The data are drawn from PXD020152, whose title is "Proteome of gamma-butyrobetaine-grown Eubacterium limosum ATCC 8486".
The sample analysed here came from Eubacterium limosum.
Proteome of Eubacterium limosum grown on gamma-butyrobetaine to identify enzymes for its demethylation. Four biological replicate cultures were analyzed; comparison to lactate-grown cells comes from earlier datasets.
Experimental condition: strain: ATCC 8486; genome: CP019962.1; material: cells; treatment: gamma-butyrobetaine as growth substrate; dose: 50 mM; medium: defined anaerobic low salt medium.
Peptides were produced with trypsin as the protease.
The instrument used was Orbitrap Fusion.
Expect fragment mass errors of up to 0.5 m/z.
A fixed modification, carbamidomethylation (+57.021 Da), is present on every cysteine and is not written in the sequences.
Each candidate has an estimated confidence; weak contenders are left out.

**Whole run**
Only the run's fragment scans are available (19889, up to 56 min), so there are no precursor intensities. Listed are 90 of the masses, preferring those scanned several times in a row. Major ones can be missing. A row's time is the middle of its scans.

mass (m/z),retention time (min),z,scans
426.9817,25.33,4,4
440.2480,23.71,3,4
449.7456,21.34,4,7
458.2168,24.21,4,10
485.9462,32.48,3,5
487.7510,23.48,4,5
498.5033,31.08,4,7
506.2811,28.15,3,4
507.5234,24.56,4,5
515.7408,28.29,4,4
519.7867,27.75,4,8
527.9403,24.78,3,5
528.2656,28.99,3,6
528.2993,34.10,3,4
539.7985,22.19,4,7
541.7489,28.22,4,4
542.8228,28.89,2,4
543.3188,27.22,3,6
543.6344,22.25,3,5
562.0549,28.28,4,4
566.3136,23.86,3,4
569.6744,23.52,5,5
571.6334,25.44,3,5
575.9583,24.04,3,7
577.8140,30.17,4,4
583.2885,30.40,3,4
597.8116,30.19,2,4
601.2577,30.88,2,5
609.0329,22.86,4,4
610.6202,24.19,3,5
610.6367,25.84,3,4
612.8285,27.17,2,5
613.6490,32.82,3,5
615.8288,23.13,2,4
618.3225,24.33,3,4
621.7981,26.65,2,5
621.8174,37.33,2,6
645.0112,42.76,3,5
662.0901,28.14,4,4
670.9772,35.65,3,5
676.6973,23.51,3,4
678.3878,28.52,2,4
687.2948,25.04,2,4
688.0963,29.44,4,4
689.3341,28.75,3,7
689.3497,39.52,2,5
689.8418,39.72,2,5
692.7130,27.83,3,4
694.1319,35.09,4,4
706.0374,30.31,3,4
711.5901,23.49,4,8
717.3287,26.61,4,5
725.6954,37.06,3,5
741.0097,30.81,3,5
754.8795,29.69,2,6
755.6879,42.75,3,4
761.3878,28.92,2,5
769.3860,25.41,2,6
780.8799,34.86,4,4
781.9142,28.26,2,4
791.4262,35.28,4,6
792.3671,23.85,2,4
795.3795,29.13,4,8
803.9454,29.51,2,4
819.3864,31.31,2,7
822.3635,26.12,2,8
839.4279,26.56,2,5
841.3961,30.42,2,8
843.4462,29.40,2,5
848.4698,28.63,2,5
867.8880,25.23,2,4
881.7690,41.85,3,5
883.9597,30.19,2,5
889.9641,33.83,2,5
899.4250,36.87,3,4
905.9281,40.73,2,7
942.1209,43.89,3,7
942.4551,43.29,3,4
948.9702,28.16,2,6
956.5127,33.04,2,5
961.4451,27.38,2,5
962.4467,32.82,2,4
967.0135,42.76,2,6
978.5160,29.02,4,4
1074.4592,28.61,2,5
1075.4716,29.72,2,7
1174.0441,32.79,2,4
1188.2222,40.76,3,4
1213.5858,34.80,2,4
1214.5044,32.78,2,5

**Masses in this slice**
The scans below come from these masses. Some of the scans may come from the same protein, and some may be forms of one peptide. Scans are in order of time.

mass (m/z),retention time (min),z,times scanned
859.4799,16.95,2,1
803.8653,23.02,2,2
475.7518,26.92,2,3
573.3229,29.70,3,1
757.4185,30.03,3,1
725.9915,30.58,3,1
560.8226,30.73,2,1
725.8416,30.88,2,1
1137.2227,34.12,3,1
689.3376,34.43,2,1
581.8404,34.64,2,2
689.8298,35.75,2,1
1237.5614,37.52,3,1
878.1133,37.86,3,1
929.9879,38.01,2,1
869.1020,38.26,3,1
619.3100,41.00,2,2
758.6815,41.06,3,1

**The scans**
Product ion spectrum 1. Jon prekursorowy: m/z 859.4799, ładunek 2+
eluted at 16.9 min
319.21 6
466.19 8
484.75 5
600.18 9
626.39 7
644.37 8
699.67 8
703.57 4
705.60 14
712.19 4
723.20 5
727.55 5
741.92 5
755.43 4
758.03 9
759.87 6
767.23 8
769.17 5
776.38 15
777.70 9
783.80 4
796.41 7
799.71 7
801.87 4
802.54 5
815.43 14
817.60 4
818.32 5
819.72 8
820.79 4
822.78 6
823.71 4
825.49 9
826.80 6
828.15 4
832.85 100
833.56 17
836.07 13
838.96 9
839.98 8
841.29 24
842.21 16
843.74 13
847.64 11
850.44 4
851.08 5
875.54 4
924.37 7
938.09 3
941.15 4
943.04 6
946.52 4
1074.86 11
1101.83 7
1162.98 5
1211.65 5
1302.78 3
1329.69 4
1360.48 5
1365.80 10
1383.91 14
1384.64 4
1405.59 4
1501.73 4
Annotated peaks: b6-H2O+ = 626.39; b6+ = 644.37; y7+ = 705.60; y8+ = 776.38; b9-H2O+ = 825.49; b9+ = 843.74; y9+ = 875.54; y12+ = 1074.86; b14+ = 1302.78; b15-H2O+ = 1383.91
Proposed peptide: TVLVACGAAVATSTVVAK
How sure: 90%
Protein: PTS sugar transporter subunit IIB (PTZ04_19100, A0ABT5UTT2)

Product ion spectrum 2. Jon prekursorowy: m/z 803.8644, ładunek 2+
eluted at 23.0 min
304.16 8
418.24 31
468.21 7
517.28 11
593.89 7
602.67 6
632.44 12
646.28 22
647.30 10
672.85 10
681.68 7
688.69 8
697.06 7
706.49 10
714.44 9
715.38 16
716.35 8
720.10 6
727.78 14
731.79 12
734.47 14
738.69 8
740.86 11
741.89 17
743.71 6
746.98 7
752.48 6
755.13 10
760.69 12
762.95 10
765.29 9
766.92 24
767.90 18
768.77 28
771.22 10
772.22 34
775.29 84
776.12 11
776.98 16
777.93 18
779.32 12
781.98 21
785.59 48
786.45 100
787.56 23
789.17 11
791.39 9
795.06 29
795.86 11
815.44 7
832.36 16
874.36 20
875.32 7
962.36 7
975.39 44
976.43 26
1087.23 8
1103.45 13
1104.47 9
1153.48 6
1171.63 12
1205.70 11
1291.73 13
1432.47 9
Annotated peaks: y2+ = 304.16; y3+ = 418.24; y4+ = 517.28; y10-H2O++ = 593.89; y10++ = 602.67; b6+ = 632.44; y5+ = 646.28; y5+ M+1 = 647.30; y12++ = 681.68; b7-H2O+ = 715.38; y6+ = 775.29; y6+ M+1 = 776.12; parent-H2O++ = 795.06; b8-NH3+ = 815.44; b8+ = 832.36; y7+ = 874.36; y7+ M+1 = 875.32; y8+ = 975.39; y8+ M+1 = 976.43; y9+ = 1103.45; y9+ M+1 = 1104.47; b11-H2O+ = 1171.63; y11+ = 1291.73; b13+ = 1432.47
Proposed peptide: EDASTQTVEEVNER
How sure: 99%
Protein: ABC transporter ATP-binding protein (PTZ04_13815, A0ABT5UQV4)

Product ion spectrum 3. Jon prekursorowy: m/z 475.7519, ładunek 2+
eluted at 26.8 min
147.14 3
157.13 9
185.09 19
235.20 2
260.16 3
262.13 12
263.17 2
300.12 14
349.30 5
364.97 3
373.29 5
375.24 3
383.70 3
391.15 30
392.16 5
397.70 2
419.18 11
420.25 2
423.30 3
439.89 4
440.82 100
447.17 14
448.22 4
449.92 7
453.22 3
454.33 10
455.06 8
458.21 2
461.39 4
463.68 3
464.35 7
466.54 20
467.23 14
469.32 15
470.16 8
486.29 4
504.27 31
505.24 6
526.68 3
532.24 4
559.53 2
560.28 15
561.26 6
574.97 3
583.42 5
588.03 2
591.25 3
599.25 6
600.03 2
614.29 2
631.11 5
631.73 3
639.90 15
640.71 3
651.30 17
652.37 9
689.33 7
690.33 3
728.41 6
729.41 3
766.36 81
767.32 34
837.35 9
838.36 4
Annotated peaks: a2+ = 157.13; b2+ = 185.09; y2+ = 262.13; b3+ = 300.12; y6++ = 383.70; y3+ = 391.15; y3+ M+1 = 392.16; y7++ or a4+ = 419.18; b4+ = 447.17; b4+ M+1 = 448.22; parent-H2O++ = 466.54; y4-H2O+ = 486.29; y4+ = 504.27; y4+ M+1 = 505.24; a5+ = 532.24; b5+ = 560.28; b5+ M+1 = 561.26; y5+ = 651.30; y5+ M+1 = 652.37; b6+ = 689.33; b6+ M+1 = 690.33; y6+ = 766.36; y6+ M+1 = 767.32; y7+ = 837.35; y7+ M+1 = 838.36
Proposed peptide: LADFIESR
How sure: 99%
Protein: OsmC family protein (B2M23_19670, A0AAC9QXY7)

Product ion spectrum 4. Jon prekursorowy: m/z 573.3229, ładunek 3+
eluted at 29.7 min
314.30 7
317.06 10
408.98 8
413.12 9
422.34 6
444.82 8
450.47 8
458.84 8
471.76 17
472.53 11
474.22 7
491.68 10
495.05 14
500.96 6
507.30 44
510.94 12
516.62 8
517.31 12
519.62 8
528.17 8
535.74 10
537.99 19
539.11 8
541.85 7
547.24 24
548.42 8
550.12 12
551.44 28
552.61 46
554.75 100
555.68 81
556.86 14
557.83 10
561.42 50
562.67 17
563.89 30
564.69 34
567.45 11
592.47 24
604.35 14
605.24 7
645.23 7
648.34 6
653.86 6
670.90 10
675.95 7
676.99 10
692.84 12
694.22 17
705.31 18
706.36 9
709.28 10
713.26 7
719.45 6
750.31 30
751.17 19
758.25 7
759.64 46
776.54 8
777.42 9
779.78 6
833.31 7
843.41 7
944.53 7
Same neutral mass as scan 1, at another charge, but 13 min later. Recurring here: scan 1's b9+, y7+ and y8+.
Annotated peaks: b3+ = 314.30; y3+ = 317.06; b4+ or b9-H2O++ = 413.12; b9++ = 422.34; b10++ = 471.76; b11++ = 507.30; y5+ = 517.31; y12++ = 537.99; parent-H2O+++ = 567.45; b13-H2O++ = 592.47; y6+ = 604.35; y6+ M+1 = 605.24; y7+ = 705.31; y7+ M+1 = 706.36; y16++ = 759.64; y8+ = 776.54; b17-H2O++ = 777.42; b9+ = 843.41
Proposed peptide: TVLVACGAAVATSTVVAK
How sure: 99%
Protein: PTS sugar transporter subunit IIB (PTZ04_19100, A0ABT5UTT2)

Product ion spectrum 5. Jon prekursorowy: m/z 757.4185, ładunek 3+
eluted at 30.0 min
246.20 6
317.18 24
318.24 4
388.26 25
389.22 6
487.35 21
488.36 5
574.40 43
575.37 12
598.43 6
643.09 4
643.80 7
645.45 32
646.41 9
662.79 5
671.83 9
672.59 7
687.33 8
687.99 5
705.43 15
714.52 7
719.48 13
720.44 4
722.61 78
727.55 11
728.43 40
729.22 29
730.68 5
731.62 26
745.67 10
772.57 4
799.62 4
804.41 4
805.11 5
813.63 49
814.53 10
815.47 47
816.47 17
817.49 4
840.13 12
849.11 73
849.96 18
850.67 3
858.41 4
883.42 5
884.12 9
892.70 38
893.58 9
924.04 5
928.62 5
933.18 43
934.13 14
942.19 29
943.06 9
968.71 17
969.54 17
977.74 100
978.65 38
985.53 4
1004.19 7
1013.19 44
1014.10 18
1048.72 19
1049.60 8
Annotated peaks: no assignments
Proposed peptide: no reliable match

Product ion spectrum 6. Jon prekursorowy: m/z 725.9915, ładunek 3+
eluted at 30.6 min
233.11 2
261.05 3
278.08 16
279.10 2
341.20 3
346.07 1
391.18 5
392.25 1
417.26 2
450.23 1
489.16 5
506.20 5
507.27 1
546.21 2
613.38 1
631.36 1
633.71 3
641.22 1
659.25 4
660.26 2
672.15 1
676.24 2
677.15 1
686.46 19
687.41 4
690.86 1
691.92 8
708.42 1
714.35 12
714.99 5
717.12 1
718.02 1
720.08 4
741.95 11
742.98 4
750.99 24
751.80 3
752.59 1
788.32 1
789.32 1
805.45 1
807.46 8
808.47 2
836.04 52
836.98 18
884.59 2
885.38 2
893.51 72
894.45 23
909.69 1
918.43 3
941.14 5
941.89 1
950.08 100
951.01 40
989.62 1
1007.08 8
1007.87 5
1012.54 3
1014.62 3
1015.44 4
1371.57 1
Annotated peaks: b2-NH3+ = 261.05; b2+ = 278.08; y3+ = 341.20; b3+ = 391.18; b3+ M+1 = 392.25; b4-NH3+ = 489.16; b4+ = 506.20; b4+ M+1 = 507.27; y16+++ = 633.71; b6-NH3+ = 659.25; b6-NH3+ M+1 = 660.26; b6+ = 676.24; y11++ = 686.46; parent-H2O+++ = 720.08; y12-H2O++ = 741.95; y12++ = 750.99; y13++ = 807.46; y14++ = 836.04; y15++ = 893.51; b15++ = 918.43; y16-H2O++ = 941.14; y16++ = 950.08; y8+ = 1014.62; y11+ = 1371.57
Proposed peptide: YNLDGLEPMEDYEEHPPK
How sure: 99%
Protein: Ribosome hibernation promoting factor (hpf, A0A0U3FI06)

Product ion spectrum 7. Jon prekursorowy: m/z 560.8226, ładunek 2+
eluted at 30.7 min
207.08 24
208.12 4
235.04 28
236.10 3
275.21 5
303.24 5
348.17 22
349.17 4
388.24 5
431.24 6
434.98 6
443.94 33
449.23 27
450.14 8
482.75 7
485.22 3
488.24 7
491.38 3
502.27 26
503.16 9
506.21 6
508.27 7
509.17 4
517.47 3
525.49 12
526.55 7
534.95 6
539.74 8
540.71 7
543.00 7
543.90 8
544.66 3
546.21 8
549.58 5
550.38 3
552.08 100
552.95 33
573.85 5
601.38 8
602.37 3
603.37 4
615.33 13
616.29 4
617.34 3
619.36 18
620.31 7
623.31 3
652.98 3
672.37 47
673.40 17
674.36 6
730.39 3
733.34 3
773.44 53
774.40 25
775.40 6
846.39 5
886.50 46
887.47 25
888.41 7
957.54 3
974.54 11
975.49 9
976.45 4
Annotated peaks: a2+ = 207.08; b2+ = 235.04; y2+ = 275.21; b3+ = 348.17; y3+ = 388.24; b4-H2O+ = 431.24; y8++ = 443.94; b4+ = 449.23; b4+ M+1 = 450.14; y4-NH3+ = 485.22; b5-H2O+ = 488.24; y4+ = 502.27; y4+ M+1 = 503.16; b5+ = 506.21; parent-H2O++ = 552.08; b6-H2O+ = 601.38; b6-H2O+ M+1 = 602.37; y5+ = 615.33; y5+ M+1 = 616.29; b6+ = 619.36; b6+ M+1 = 620.31; y6+ = 672.37; y6+ M+1 = 673.40; b7+ = 733.34; y7+ = 773.44; y7+ M+1 = 774.40; b8+ = 846.39; y8+ = 886.50; y8+ M+1 = 887.47; b9-NH3+ = 957.54; b9+ = 974.54; b9+ M+1 = 975.49
Proposed peptide: SFLTGINLQK
How sure: 99%
Protein: PTS sugar transporter subunit IIB (PTZ04_19100, A0ABT5UTT2)

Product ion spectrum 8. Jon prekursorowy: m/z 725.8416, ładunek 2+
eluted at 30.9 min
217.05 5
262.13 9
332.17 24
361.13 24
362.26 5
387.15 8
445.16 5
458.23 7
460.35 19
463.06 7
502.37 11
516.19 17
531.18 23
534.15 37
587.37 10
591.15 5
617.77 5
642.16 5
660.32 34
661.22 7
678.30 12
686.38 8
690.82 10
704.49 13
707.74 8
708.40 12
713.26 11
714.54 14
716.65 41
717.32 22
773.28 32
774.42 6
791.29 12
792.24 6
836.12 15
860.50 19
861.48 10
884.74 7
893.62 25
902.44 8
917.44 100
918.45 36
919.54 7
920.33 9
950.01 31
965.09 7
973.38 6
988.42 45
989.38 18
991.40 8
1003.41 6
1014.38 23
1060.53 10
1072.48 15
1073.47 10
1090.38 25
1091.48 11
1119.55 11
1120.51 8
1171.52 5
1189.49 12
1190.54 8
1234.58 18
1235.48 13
Annotated peaks: b2+ = 217.05; y2+ = 262.13; b3+ = 332.17; y3+ = 361.13; y3+ M+1 = 362.26; y7++ = 387.15; b4-H2O+ = 445.16; y4+ = 460.35; b4+ = 463.06; b5-H2O+ = 516.19; y5+ = 531.18; b5+ = 534.15; b6+ = 591.15; y12++ = 617.77; y6-H2O+ = 642.16; y6+ = 660.32; y6+ M+1 = 661.22; b7+ = 678.30; parent-H2O++ = 716.65; y7+ = 773.28; y7+ M+1 = 774.42; b8+ = 791.29; b8+ M+1 = 792.24; y8+ = 860.50; y8+ M+1 = 861.48; b9-H2O+ = 902.44; y9+ = 917.44; y9+ M+1 = 918.45; b9+ = 920.33; b10-H2O+ = 973.38; y10+ = 988.42; y10+ M+1 = 989.38; b10+ = 991.40; b11-H2O+ = 1072.48; b11-H2O+ M+1 = 1073.47; b11+ = 1090.38; b11+ M+1 = 1091.48; y11+ = 1119.55; y11+ M+1 = 1120.51; b12-H2O+ = 1171.52; b12+ = 1189.49; b12+ M+1 = 1190.54; y12+ = 1234.58; y12+ M+1 = 1235.48
Proposed peptide: SEDMAGSIEAVVDK
How sure: 99%
Protein: Ribosome hibernation promoting factor (hpf, A0A0U3FI06)

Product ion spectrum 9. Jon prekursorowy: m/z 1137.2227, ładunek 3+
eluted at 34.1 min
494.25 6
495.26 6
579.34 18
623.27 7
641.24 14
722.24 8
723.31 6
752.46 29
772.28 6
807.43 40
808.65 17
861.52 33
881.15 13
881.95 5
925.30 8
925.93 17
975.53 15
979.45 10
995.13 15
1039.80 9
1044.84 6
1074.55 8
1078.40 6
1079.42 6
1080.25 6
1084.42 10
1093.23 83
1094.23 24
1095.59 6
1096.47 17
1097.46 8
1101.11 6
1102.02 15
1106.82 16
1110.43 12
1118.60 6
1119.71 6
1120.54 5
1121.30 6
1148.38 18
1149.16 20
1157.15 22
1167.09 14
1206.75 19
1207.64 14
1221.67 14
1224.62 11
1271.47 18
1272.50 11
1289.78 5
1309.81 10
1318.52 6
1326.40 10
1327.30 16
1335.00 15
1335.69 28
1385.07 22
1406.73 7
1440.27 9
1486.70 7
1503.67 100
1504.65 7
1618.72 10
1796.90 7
Annotated peaks: no assignments
Proposed peptide: no reliable match

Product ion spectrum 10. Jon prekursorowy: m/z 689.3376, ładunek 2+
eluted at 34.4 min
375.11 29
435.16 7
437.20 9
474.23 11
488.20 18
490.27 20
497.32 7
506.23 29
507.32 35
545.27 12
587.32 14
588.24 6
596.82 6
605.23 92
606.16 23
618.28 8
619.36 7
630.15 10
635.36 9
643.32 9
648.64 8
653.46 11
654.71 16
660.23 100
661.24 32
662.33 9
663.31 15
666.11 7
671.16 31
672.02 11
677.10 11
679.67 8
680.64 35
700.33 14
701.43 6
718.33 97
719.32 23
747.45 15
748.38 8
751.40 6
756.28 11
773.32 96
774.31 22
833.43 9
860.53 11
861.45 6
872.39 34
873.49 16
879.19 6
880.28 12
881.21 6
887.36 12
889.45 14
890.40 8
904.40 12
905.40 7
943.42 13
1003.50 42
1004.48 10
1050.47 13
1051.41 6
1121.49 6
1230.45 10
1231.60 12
Annotated peaks: y3+ = 375.11; b4+ = 435.16; y4+ = 474.23; b5-H2O+ = 488.20; b5+ = 506.23; y5+ = 545.27; b6-H2O+ = 587.32; b6+ = 605.23; b6+ M+1 = 606.16; y6+ = 660.23; y6+ M+1 = 661.24; parent-H2O++ = 680.64; b7-H2O+ = 700.33; b7-H2O+ M+1 = 701.43; b7+ = 718.33; b7+ M+1 = 719.32; y7-NH3+ = 756.28; y7+ = 773.32; y7+ M+1 = 774.31; b8+ = 833.43; y8+ = 872.39; y8+ M+1 = 873.49; b9+ = 904.40; b9+ M+1 = 905.40; y9+ = 943.42; b10+ = 1003.50; b10+ M+1 = 1004.48; b12+ = 1231.60
Proposed peptide: SEFAAVIDAVNNQ
How sure: 99%
Protein: Lipoprotein (PTZ04_14415, A0ABT5UR70)

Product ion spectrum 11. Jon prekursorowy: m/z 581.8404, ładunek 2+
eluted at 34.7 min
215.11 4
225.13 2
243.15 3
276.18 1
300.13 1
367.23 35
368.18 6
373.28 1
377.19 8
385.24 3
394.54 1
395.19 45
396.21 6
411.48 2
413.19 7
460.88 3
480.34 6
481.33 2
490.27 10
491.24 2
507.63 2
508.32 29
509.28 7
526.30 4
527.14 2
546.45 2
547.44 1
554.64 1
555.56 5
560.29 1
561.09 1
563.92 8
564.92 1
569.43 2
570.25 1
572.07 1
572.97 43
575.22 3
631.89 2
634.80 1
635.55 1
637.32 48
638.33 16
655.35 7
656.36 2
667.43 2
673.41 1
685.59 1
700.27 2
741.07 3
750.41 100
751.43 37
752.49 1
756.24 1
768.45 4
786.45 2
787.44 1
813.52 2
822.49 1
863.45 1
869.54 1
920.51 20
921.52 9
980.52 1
Annotated peaks: a2+ = 215.11; b2-H2O+ = 225.13; b2+ = 243.15; y3+ = 377.19; a4+ = 385.24; b4-H2O+ = 395.19; b4+ = 413.19; y8++ = 460.88; y4+ = 490.27; y4+ M+1 = 491.24; b5-H2O+ = 508.32; b5-H2O+ M+1 = 509.28; b5+ = 526.30; b5+ M+1 = 527.14; parent-H2O++ = 572.97; y5+ = 637.32; y5+ M+1 = 638.33; b6-H2O+ = 655.35; b6-H2O+ M+1 = 656.36; y6+ = 750.41; y6+ M+1 = 751.43; b7-H2O+ = 768.45; b7+ = 786.45; b7+ M+1 = 787.44; y8+ = 920.51; y8+ M+1 = 921.52
Proposed peptide: EIGIIFLTEK
How sure: 99%
Protein: ATPase (B2M23_18740, A0A0U3FFA0)

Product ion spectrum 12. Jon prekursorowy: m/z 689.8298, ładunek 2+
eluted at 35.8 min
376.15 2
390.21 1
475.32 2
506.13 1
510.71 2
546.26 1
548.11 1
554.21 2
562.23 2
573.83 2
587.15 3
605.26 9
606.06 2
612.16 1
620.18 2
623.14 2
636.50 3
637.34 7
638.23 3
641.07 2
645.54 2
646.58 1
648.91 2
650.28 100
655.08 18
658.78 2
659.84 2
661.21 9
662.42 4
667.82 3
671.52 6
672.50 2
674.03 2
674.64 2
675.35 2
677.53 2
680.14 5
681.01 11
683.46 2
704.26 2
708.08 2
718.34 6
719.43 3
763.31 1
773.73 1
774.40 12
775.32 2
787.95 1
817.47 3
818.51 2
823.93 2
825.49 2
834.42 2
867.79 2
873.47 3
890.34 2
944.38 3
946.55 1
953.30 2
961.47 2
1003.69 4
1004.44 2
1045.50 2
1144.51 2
Annotated peaks: b6-H2O+ = 587.15; b6+ = 605.26; b6+ M+1 = 606.06; y6+ = 661.21; parent-H2O++ = 681.01; b7+ = 718.34; y7+ = 774.40; y7+ M+1 = 775.32; y8+ = 873.47; y9+ = 944.38; y11-H2O+ = 1144.51
Proposed peptide: SEFAAVIDAVNNQ(deam)
How sure: 60%
Close rivals: SEFAAVIDAVN(deam)NQ (prob. 20%); SEFAAVIDAVNN(deam)Q (prob. 20%)
Too few site-determining ions to place the modification firmly.
Protein: Lipoprotein (PTZ04_14415, A0ABT5UR70)

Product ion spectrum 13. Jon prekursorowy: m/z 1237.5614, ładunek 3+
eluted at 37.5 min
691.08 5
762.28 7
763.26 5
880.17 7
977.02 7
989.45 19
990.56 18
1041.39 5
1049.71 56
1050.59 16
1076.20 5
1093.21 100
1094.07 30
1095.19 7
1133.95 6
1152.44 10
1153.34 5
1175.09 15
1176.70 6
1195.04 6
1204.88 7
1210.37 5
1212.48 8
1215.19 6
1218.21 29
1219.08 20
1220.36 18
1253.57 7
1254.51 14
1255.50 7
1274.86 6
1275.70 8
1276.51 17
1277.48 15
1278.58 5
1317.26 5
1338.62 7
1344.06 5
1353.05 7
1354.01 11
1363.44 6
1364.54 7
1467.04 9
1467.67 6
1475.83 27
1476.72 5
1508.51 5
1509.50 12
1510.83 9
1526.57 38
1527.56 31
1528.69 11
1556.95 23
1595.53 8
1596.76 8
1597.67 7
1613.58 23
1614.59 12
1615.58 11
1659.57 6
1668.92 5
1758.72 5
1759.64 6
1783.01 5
Annotated peaks: y6+ = 691.08; y7+ = 762.28; b18++ = 977.02; y9+ = 989.45; y18++ = 1049.71; y19++ = 1093.21; y10+ = 1152.44; y10+ M+1 = 1153.34; y21++ = 1218.21; y11+ = 1253.57; b12+ = 1276.51; b12+ M+1 = 1277.48; y23++ = 1338.62; b13+ = 1363.44; b13+ M+1 = 1364.54; b14-H2O+ = 1508.51; b14-NH3+ = 1509.50; b27++ = 1510.83; b14+ = 1526.57; b14+ M+1 = 1527.56; y14+ = 1595.53; b15+ = 1613.58; b15+ M+1 = 1614.59; y15+ = 1758.72; y15+ M+1 = 1759.64
Proposed peptide: NAEGDISGYQQLSYSPEIYNDLTYNIAENADDK
How sure: 45%
Close rivals: NAEGDISGYQQLSYSPEIYNDITYNIAENADDK (prob. 45%)
Leucine and isoleucine cannot be told apart here.
Protein: Lipoprotein (PTZ04_14415, A0ABT5UR70)

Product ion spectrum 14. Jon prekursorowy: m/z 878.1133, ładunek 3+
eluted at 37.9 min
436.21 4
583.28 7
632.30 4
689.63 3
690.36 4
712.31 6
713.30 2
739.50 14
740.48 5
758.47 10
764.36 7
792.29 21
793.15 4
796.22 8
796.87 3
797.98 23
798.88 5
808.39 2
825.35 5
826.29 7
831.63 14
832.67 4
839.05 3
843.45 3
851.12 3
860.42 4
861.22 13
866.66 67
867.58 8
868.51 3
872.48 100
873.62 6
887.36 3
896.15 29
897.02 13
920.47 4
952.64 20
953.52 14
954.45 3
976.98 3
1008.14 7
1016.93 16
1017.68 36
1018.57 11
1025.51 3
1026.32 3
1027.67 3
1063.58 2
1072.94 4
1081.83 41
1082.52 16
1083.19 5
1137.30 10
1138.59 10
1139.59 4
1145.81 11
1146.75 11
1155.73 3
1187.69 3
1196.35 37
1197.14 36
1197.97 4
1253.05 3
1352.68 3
Annotated peaks: b5-NH3+ = 583.28; y12++ = 632.30; b6-NH3+ = 712.31; b6-NH3+ M+1 = 713.30; y14++ = 739.50; y8+ = 792.29; y8+ M+1 = 793.15; y15++ = 796.22; y22+++ = 797.98; b7-NH3+ = 825.35; y16++ = 831.63; parent-H2O+++ = 872.48; y17++ = 896.15; y9+ = 920.47; y18++ = 952.64; y19++ = 1016.93; b9-NH3+ = 1025.51; b9-NH3+ M+1 = 1026.32; y20++ = 1081.83; b10-NH3+ = 1138.59; b10-NH3+ M+1 = 1139.59; y21++ = 1145.81; y22++ = 1196.35
Proposed peptide: QLTQEEIEAIVDETIKETGAESAK
How sure: 99%
Protein: Aspartyl-tRNA amidotransferase (B2M23_12265, A0A0U3EDA4)

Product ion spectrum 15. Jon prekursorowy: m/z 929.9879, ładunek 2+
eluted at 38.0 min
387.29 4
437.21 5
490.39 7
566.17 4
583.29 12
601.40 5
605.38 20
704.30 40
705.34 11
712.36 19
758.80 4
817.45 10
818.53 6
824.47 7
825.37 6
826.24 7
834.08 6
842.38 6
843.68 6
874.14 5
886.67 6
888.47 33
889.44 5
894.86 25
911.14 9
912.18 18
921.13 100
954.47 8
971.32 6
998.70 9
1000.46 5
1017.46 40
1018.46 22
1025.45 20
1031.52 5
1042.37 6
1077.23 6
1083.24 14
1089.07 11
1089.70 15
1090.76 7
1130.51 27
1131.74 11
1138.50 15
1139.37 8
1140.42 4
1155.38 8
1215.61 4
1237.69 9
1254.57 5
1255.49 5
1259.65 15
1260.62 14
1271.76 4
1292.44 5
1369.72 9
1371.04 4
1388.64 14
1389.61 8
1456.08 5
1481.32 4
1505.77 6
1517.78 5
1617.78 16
Annotated peaks: y4+ = 490.39; b5-NH3+ = 583.29; y5+ = 605.38; y6+ = 704.30; y6+ M+1 = 705.34; b6-NH3+ = 712.36; y13++ = 758.80; y7+ = 817.45; y7+ M+1 = 818.53; b7-H2O+ = 824.47; b7+ = 842.38; y8+ = 888.47; y8+ M+1 = 889.44; parent-H2O++ = 921.13; b8-NH3+ = 954.47; b8+ = 971.32; y9-NH3+ = 1000.46; y9+ = 1017.46; y9+ M+1 = 1018.46; b9-NH3+ = 1025.45; b9+ = 1042.37; y10+ = 1130.51; b10-NH3+ = 1138.50; b10-NH3+ M+1 = 1139.37; b11-NH3+ = 1237.69; b11+ = 1254.57; b11+ M+1 = 1255.49; y11+ = 1259.65; y11+ M+1 = 1260.62; b12+ = 1369.72; y12+ = 1388.64; y12+ M+1 = 1389.61; y14+ = 1617.78
Proposed peptide: QLTQEEIEAIVDETIK
How sure: 99%
Protein: Aspartyl-tRNA amidotransferase (B2M23_12265, A0A0U3EDA4)

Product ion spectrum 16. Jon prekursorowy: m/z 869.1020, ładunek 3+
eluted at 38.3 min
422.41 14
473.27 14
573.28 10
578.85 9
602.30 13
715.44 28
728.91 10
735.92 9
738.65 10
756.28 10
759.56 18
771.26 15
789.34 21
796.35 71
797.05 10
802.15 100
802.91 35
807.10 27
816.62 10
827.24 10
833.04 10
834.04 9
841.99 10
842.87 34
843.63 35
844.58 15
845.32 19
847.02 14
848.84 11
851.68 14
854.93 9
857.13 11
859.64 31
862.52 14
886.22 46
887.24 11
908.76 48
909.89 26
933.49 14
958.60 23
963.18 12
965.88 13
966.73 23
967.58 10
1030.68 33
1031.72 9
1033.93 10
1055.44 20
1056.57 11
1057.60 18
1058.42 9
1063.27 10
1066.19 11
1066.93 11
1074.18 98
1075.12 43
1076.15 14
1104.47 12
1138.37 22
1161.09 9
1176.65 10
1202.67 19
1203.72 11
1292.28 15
Annotated peaks: y7++ = 422.41; y4+ = 473.27; y10++ = 578.85; y5+ = 602.30; y6+ = 715.44; y13++ = 735.92; b7+ = 789.34; y22+++ = 802.15; y16++ = 842.87; y7+ = 843.63; y7+ M+1 = 844.58; y17++ = 908.76; y8+ = 958.60; y19++ = 1030.68; y9+ = 1057.60; y9+ M+1 = 1058.42; y20++ = 1074.18; y21++ = 1138.37; y22++ = 1202.67
Proposed peptide: AEEKSEDMAGSIEAVVDKLEGQLR isolated at M+1
How sure: 99%
Protein: Ribosome hibernation promoting factor (hpf, A0A0U3FI06)

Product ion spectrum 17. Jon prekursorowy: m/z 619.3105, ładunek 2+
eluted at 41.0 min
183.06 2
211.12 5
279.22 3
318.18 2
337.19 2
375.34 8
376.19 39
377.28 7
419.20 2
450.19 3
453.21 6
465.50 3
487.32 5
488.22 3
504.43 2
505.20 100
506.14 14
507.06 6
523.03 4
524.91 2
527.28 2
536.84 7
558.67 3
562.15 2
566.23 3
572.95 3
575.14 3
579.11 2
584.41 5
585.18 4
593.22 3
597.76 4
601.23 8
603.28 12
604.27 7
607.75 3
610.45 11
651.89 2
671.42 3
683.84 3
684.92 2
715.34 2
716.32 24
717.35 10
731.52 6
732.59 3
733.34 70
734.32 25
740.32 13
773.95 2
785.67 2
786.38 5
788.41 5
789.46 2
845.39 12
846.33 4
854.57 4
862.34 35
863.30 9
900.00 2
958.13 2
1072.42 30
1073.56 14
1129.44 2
Annotated peaks: y2+ = 279.22; y3+ = 376.19; y3+ M+1 = 377.28; b4+ = 450.19; y4+ = 505.20; y4+ M+1 = 506.14; b6-NH3+ = 603.28; parent-H2O++ = 610.45; b7-H2O+ = 715.34; b7-NH3+ = 716.32; b7-NH3+ M+1 = 717.35; y6+ = 731.52; y6+ M+1 = 732.59; b7+ = 733.34; b7+ M+1 = 734.32; y7+ = 788.41; y7+ M+1 = 789.46; b8-NH3+ = 845.39; b8-NH3+ M+1 = 846.33; b8+ = 862.34; b8+ M+1 = 863.30; b10+ = 1072.42; b10+ M+1 = 1073.56
Proposed peptide: DGNYGLIEPIF
How sure: 99%
Protein: Ribosome hibernation promoting factor (hpf, A0A0U3FI06)

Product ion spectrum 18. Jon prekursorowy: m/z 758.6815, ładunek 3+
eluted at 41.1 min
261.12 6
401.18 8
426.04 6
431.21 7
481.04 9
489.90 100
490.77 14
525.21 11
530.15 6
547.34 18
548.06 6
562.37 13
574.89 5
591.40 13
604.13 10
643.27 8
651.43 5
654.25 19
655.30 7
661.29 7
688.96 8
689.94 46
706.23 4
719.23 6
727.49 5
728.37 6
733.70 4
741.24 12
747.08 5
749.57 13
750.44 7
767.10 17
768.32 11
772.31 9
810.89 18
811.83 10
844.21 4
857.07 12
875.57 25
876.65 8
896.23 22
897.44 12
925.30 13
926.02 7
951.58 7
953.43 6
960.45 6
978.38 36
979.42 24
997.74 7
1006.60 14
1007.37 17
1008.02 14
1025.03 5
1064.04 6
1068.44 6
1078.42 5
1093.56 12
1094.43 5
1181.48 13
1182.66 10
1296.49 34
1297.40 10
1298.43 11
Annotated peaks: y2+ = 261.12; b3+ = 426.04; y4+ = 431.21; y9++ = 489.90; b4+ = 525.21; y10++ = 547.34; y5+ = 562.37; b10++ = 591.40; y11++ = 604.13; b5+ = 654.25; b5+ M+1 = 655.30; y12++ = 661.29; y13++ = 689.94; y15++ = 810.89; b15++ = 857.07; y16++ = 875.57; b7+ = 896.23; y17++ or a8+ = 925.30; b8+ = 953.43; y9-H2O+ = 960.45; y9+ = 978.38; y9+ M+1 = 979.42; y18++ = 1006.60; b18++ = 1007.37; b9+ = 1068.44; y10+ = 1093.56; y10+ M+1 = 1094.43; b10+ = 1181.48; b10+ M+1 = 1182.66; b11+ = 1296.49; b11+ M+1 = 1297.40
Proposed peptide: DFYVELEGDLDPDGFMGLNK
How sure: 99%
Protein: OsmC family protein (B2M23_19670, A0AAC9QXY7)

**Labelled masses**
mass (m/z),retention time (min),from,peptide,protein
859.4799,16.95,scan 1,TVLVACGAAVATSTVVAK,PTS sugar transporter subunit IIB (A0ABT5UTT2)
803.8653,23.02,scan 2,EDASTQTVEEVNER,ABC transporter ATP-binding protein (A0ABT5UQV4)
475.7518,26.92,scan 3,LADFIESR,OsmC family protein (A0AAC9QXY7)
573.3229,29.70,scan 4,TVLVACGAAVATSTVVAK,PTS sugar transporter subunit IIB (A0ABT5UTT2)
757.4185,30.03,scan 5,unlabelled,-
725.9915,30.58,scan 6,YNLDGLEPMEDYEEHPPK,hpf
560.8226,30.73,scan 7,SFLTGINLQK,PTS sugar transporter subunit IIB (A0ABT5UTT2)
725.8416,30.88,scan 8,SEDMAGSIEAVVDK,hpf
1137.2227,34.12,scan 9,unlabelled,-
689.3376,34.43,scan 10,SEFAAVIDAVNNQ,Lipoprotein (A0ABT5UR70)
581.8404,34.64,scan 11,EIGIIFLTEK,ATPase (A0A0U3FFA0)
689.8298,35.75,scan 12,SEFAAVIDAVNNQ(deam) (site uncertain),Lipoprotein (A0ABT5UR70)
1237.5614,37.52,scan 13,NAEGDISGYQQLSYSPEIYNDLTYNIAENADDK (I or L uncertain),Lipoprotein (A0ABT5UR70)
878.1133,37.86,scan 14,QLTQEEIEAIVDETIKETGAESAK,Aspartyl-tRNA amidotransferase (A0A0U3EDA4)
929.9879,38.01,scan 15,QLTQEEIEAIVDETIK,Aspartyl-tRNA amidotransferase (A0A0U3EDA4)
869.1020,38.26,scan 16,AEEKSEDMAGSIEAVVDKLEGQLR isolated at M+1,hpf
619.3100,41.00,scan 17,DGNYGLIEPIF,hpf
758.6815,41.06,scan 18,DFYVELEGDLDPDGFMGLNK,OsmC family protein (A0AAC9QXY7)

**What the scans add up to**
- Scans 1, 4 and 7: 2 peptides of PTS sugar transporter subunit IIB (PTZ04_19100, A0ABT5UTT2). These scans cover residues 3-20 and 74-83 of its 94 residues.
- Scans 3 and 18: 2 peptides of OsmC family protein (B2M23_19670, A0AAC9QXY7). These scans cover residues 73-92 and 119-126 of its 149 residues.
- Scans 6, 8, 16 and 17: 4 peptides of Ribosome hibernation promoting factor (hpf, A0A0U3FI06). These scans cover residues 63-86, 103-120 and 167-177 of its 177 residues.
- Scans 10, 12 and 13: 2 peptides of Lipoprotein (PTZ04_14415, A0ABT5UR70). These scans cover residues 94-126 and 153-165 of its 165 residues.
- Scans 14 and 15: 2 peptides of Aspartyl-tRNA amidotransferase (B2M23_12265, A0A0U3EDA4). These scans cover residues 93-116 of its 147 residues.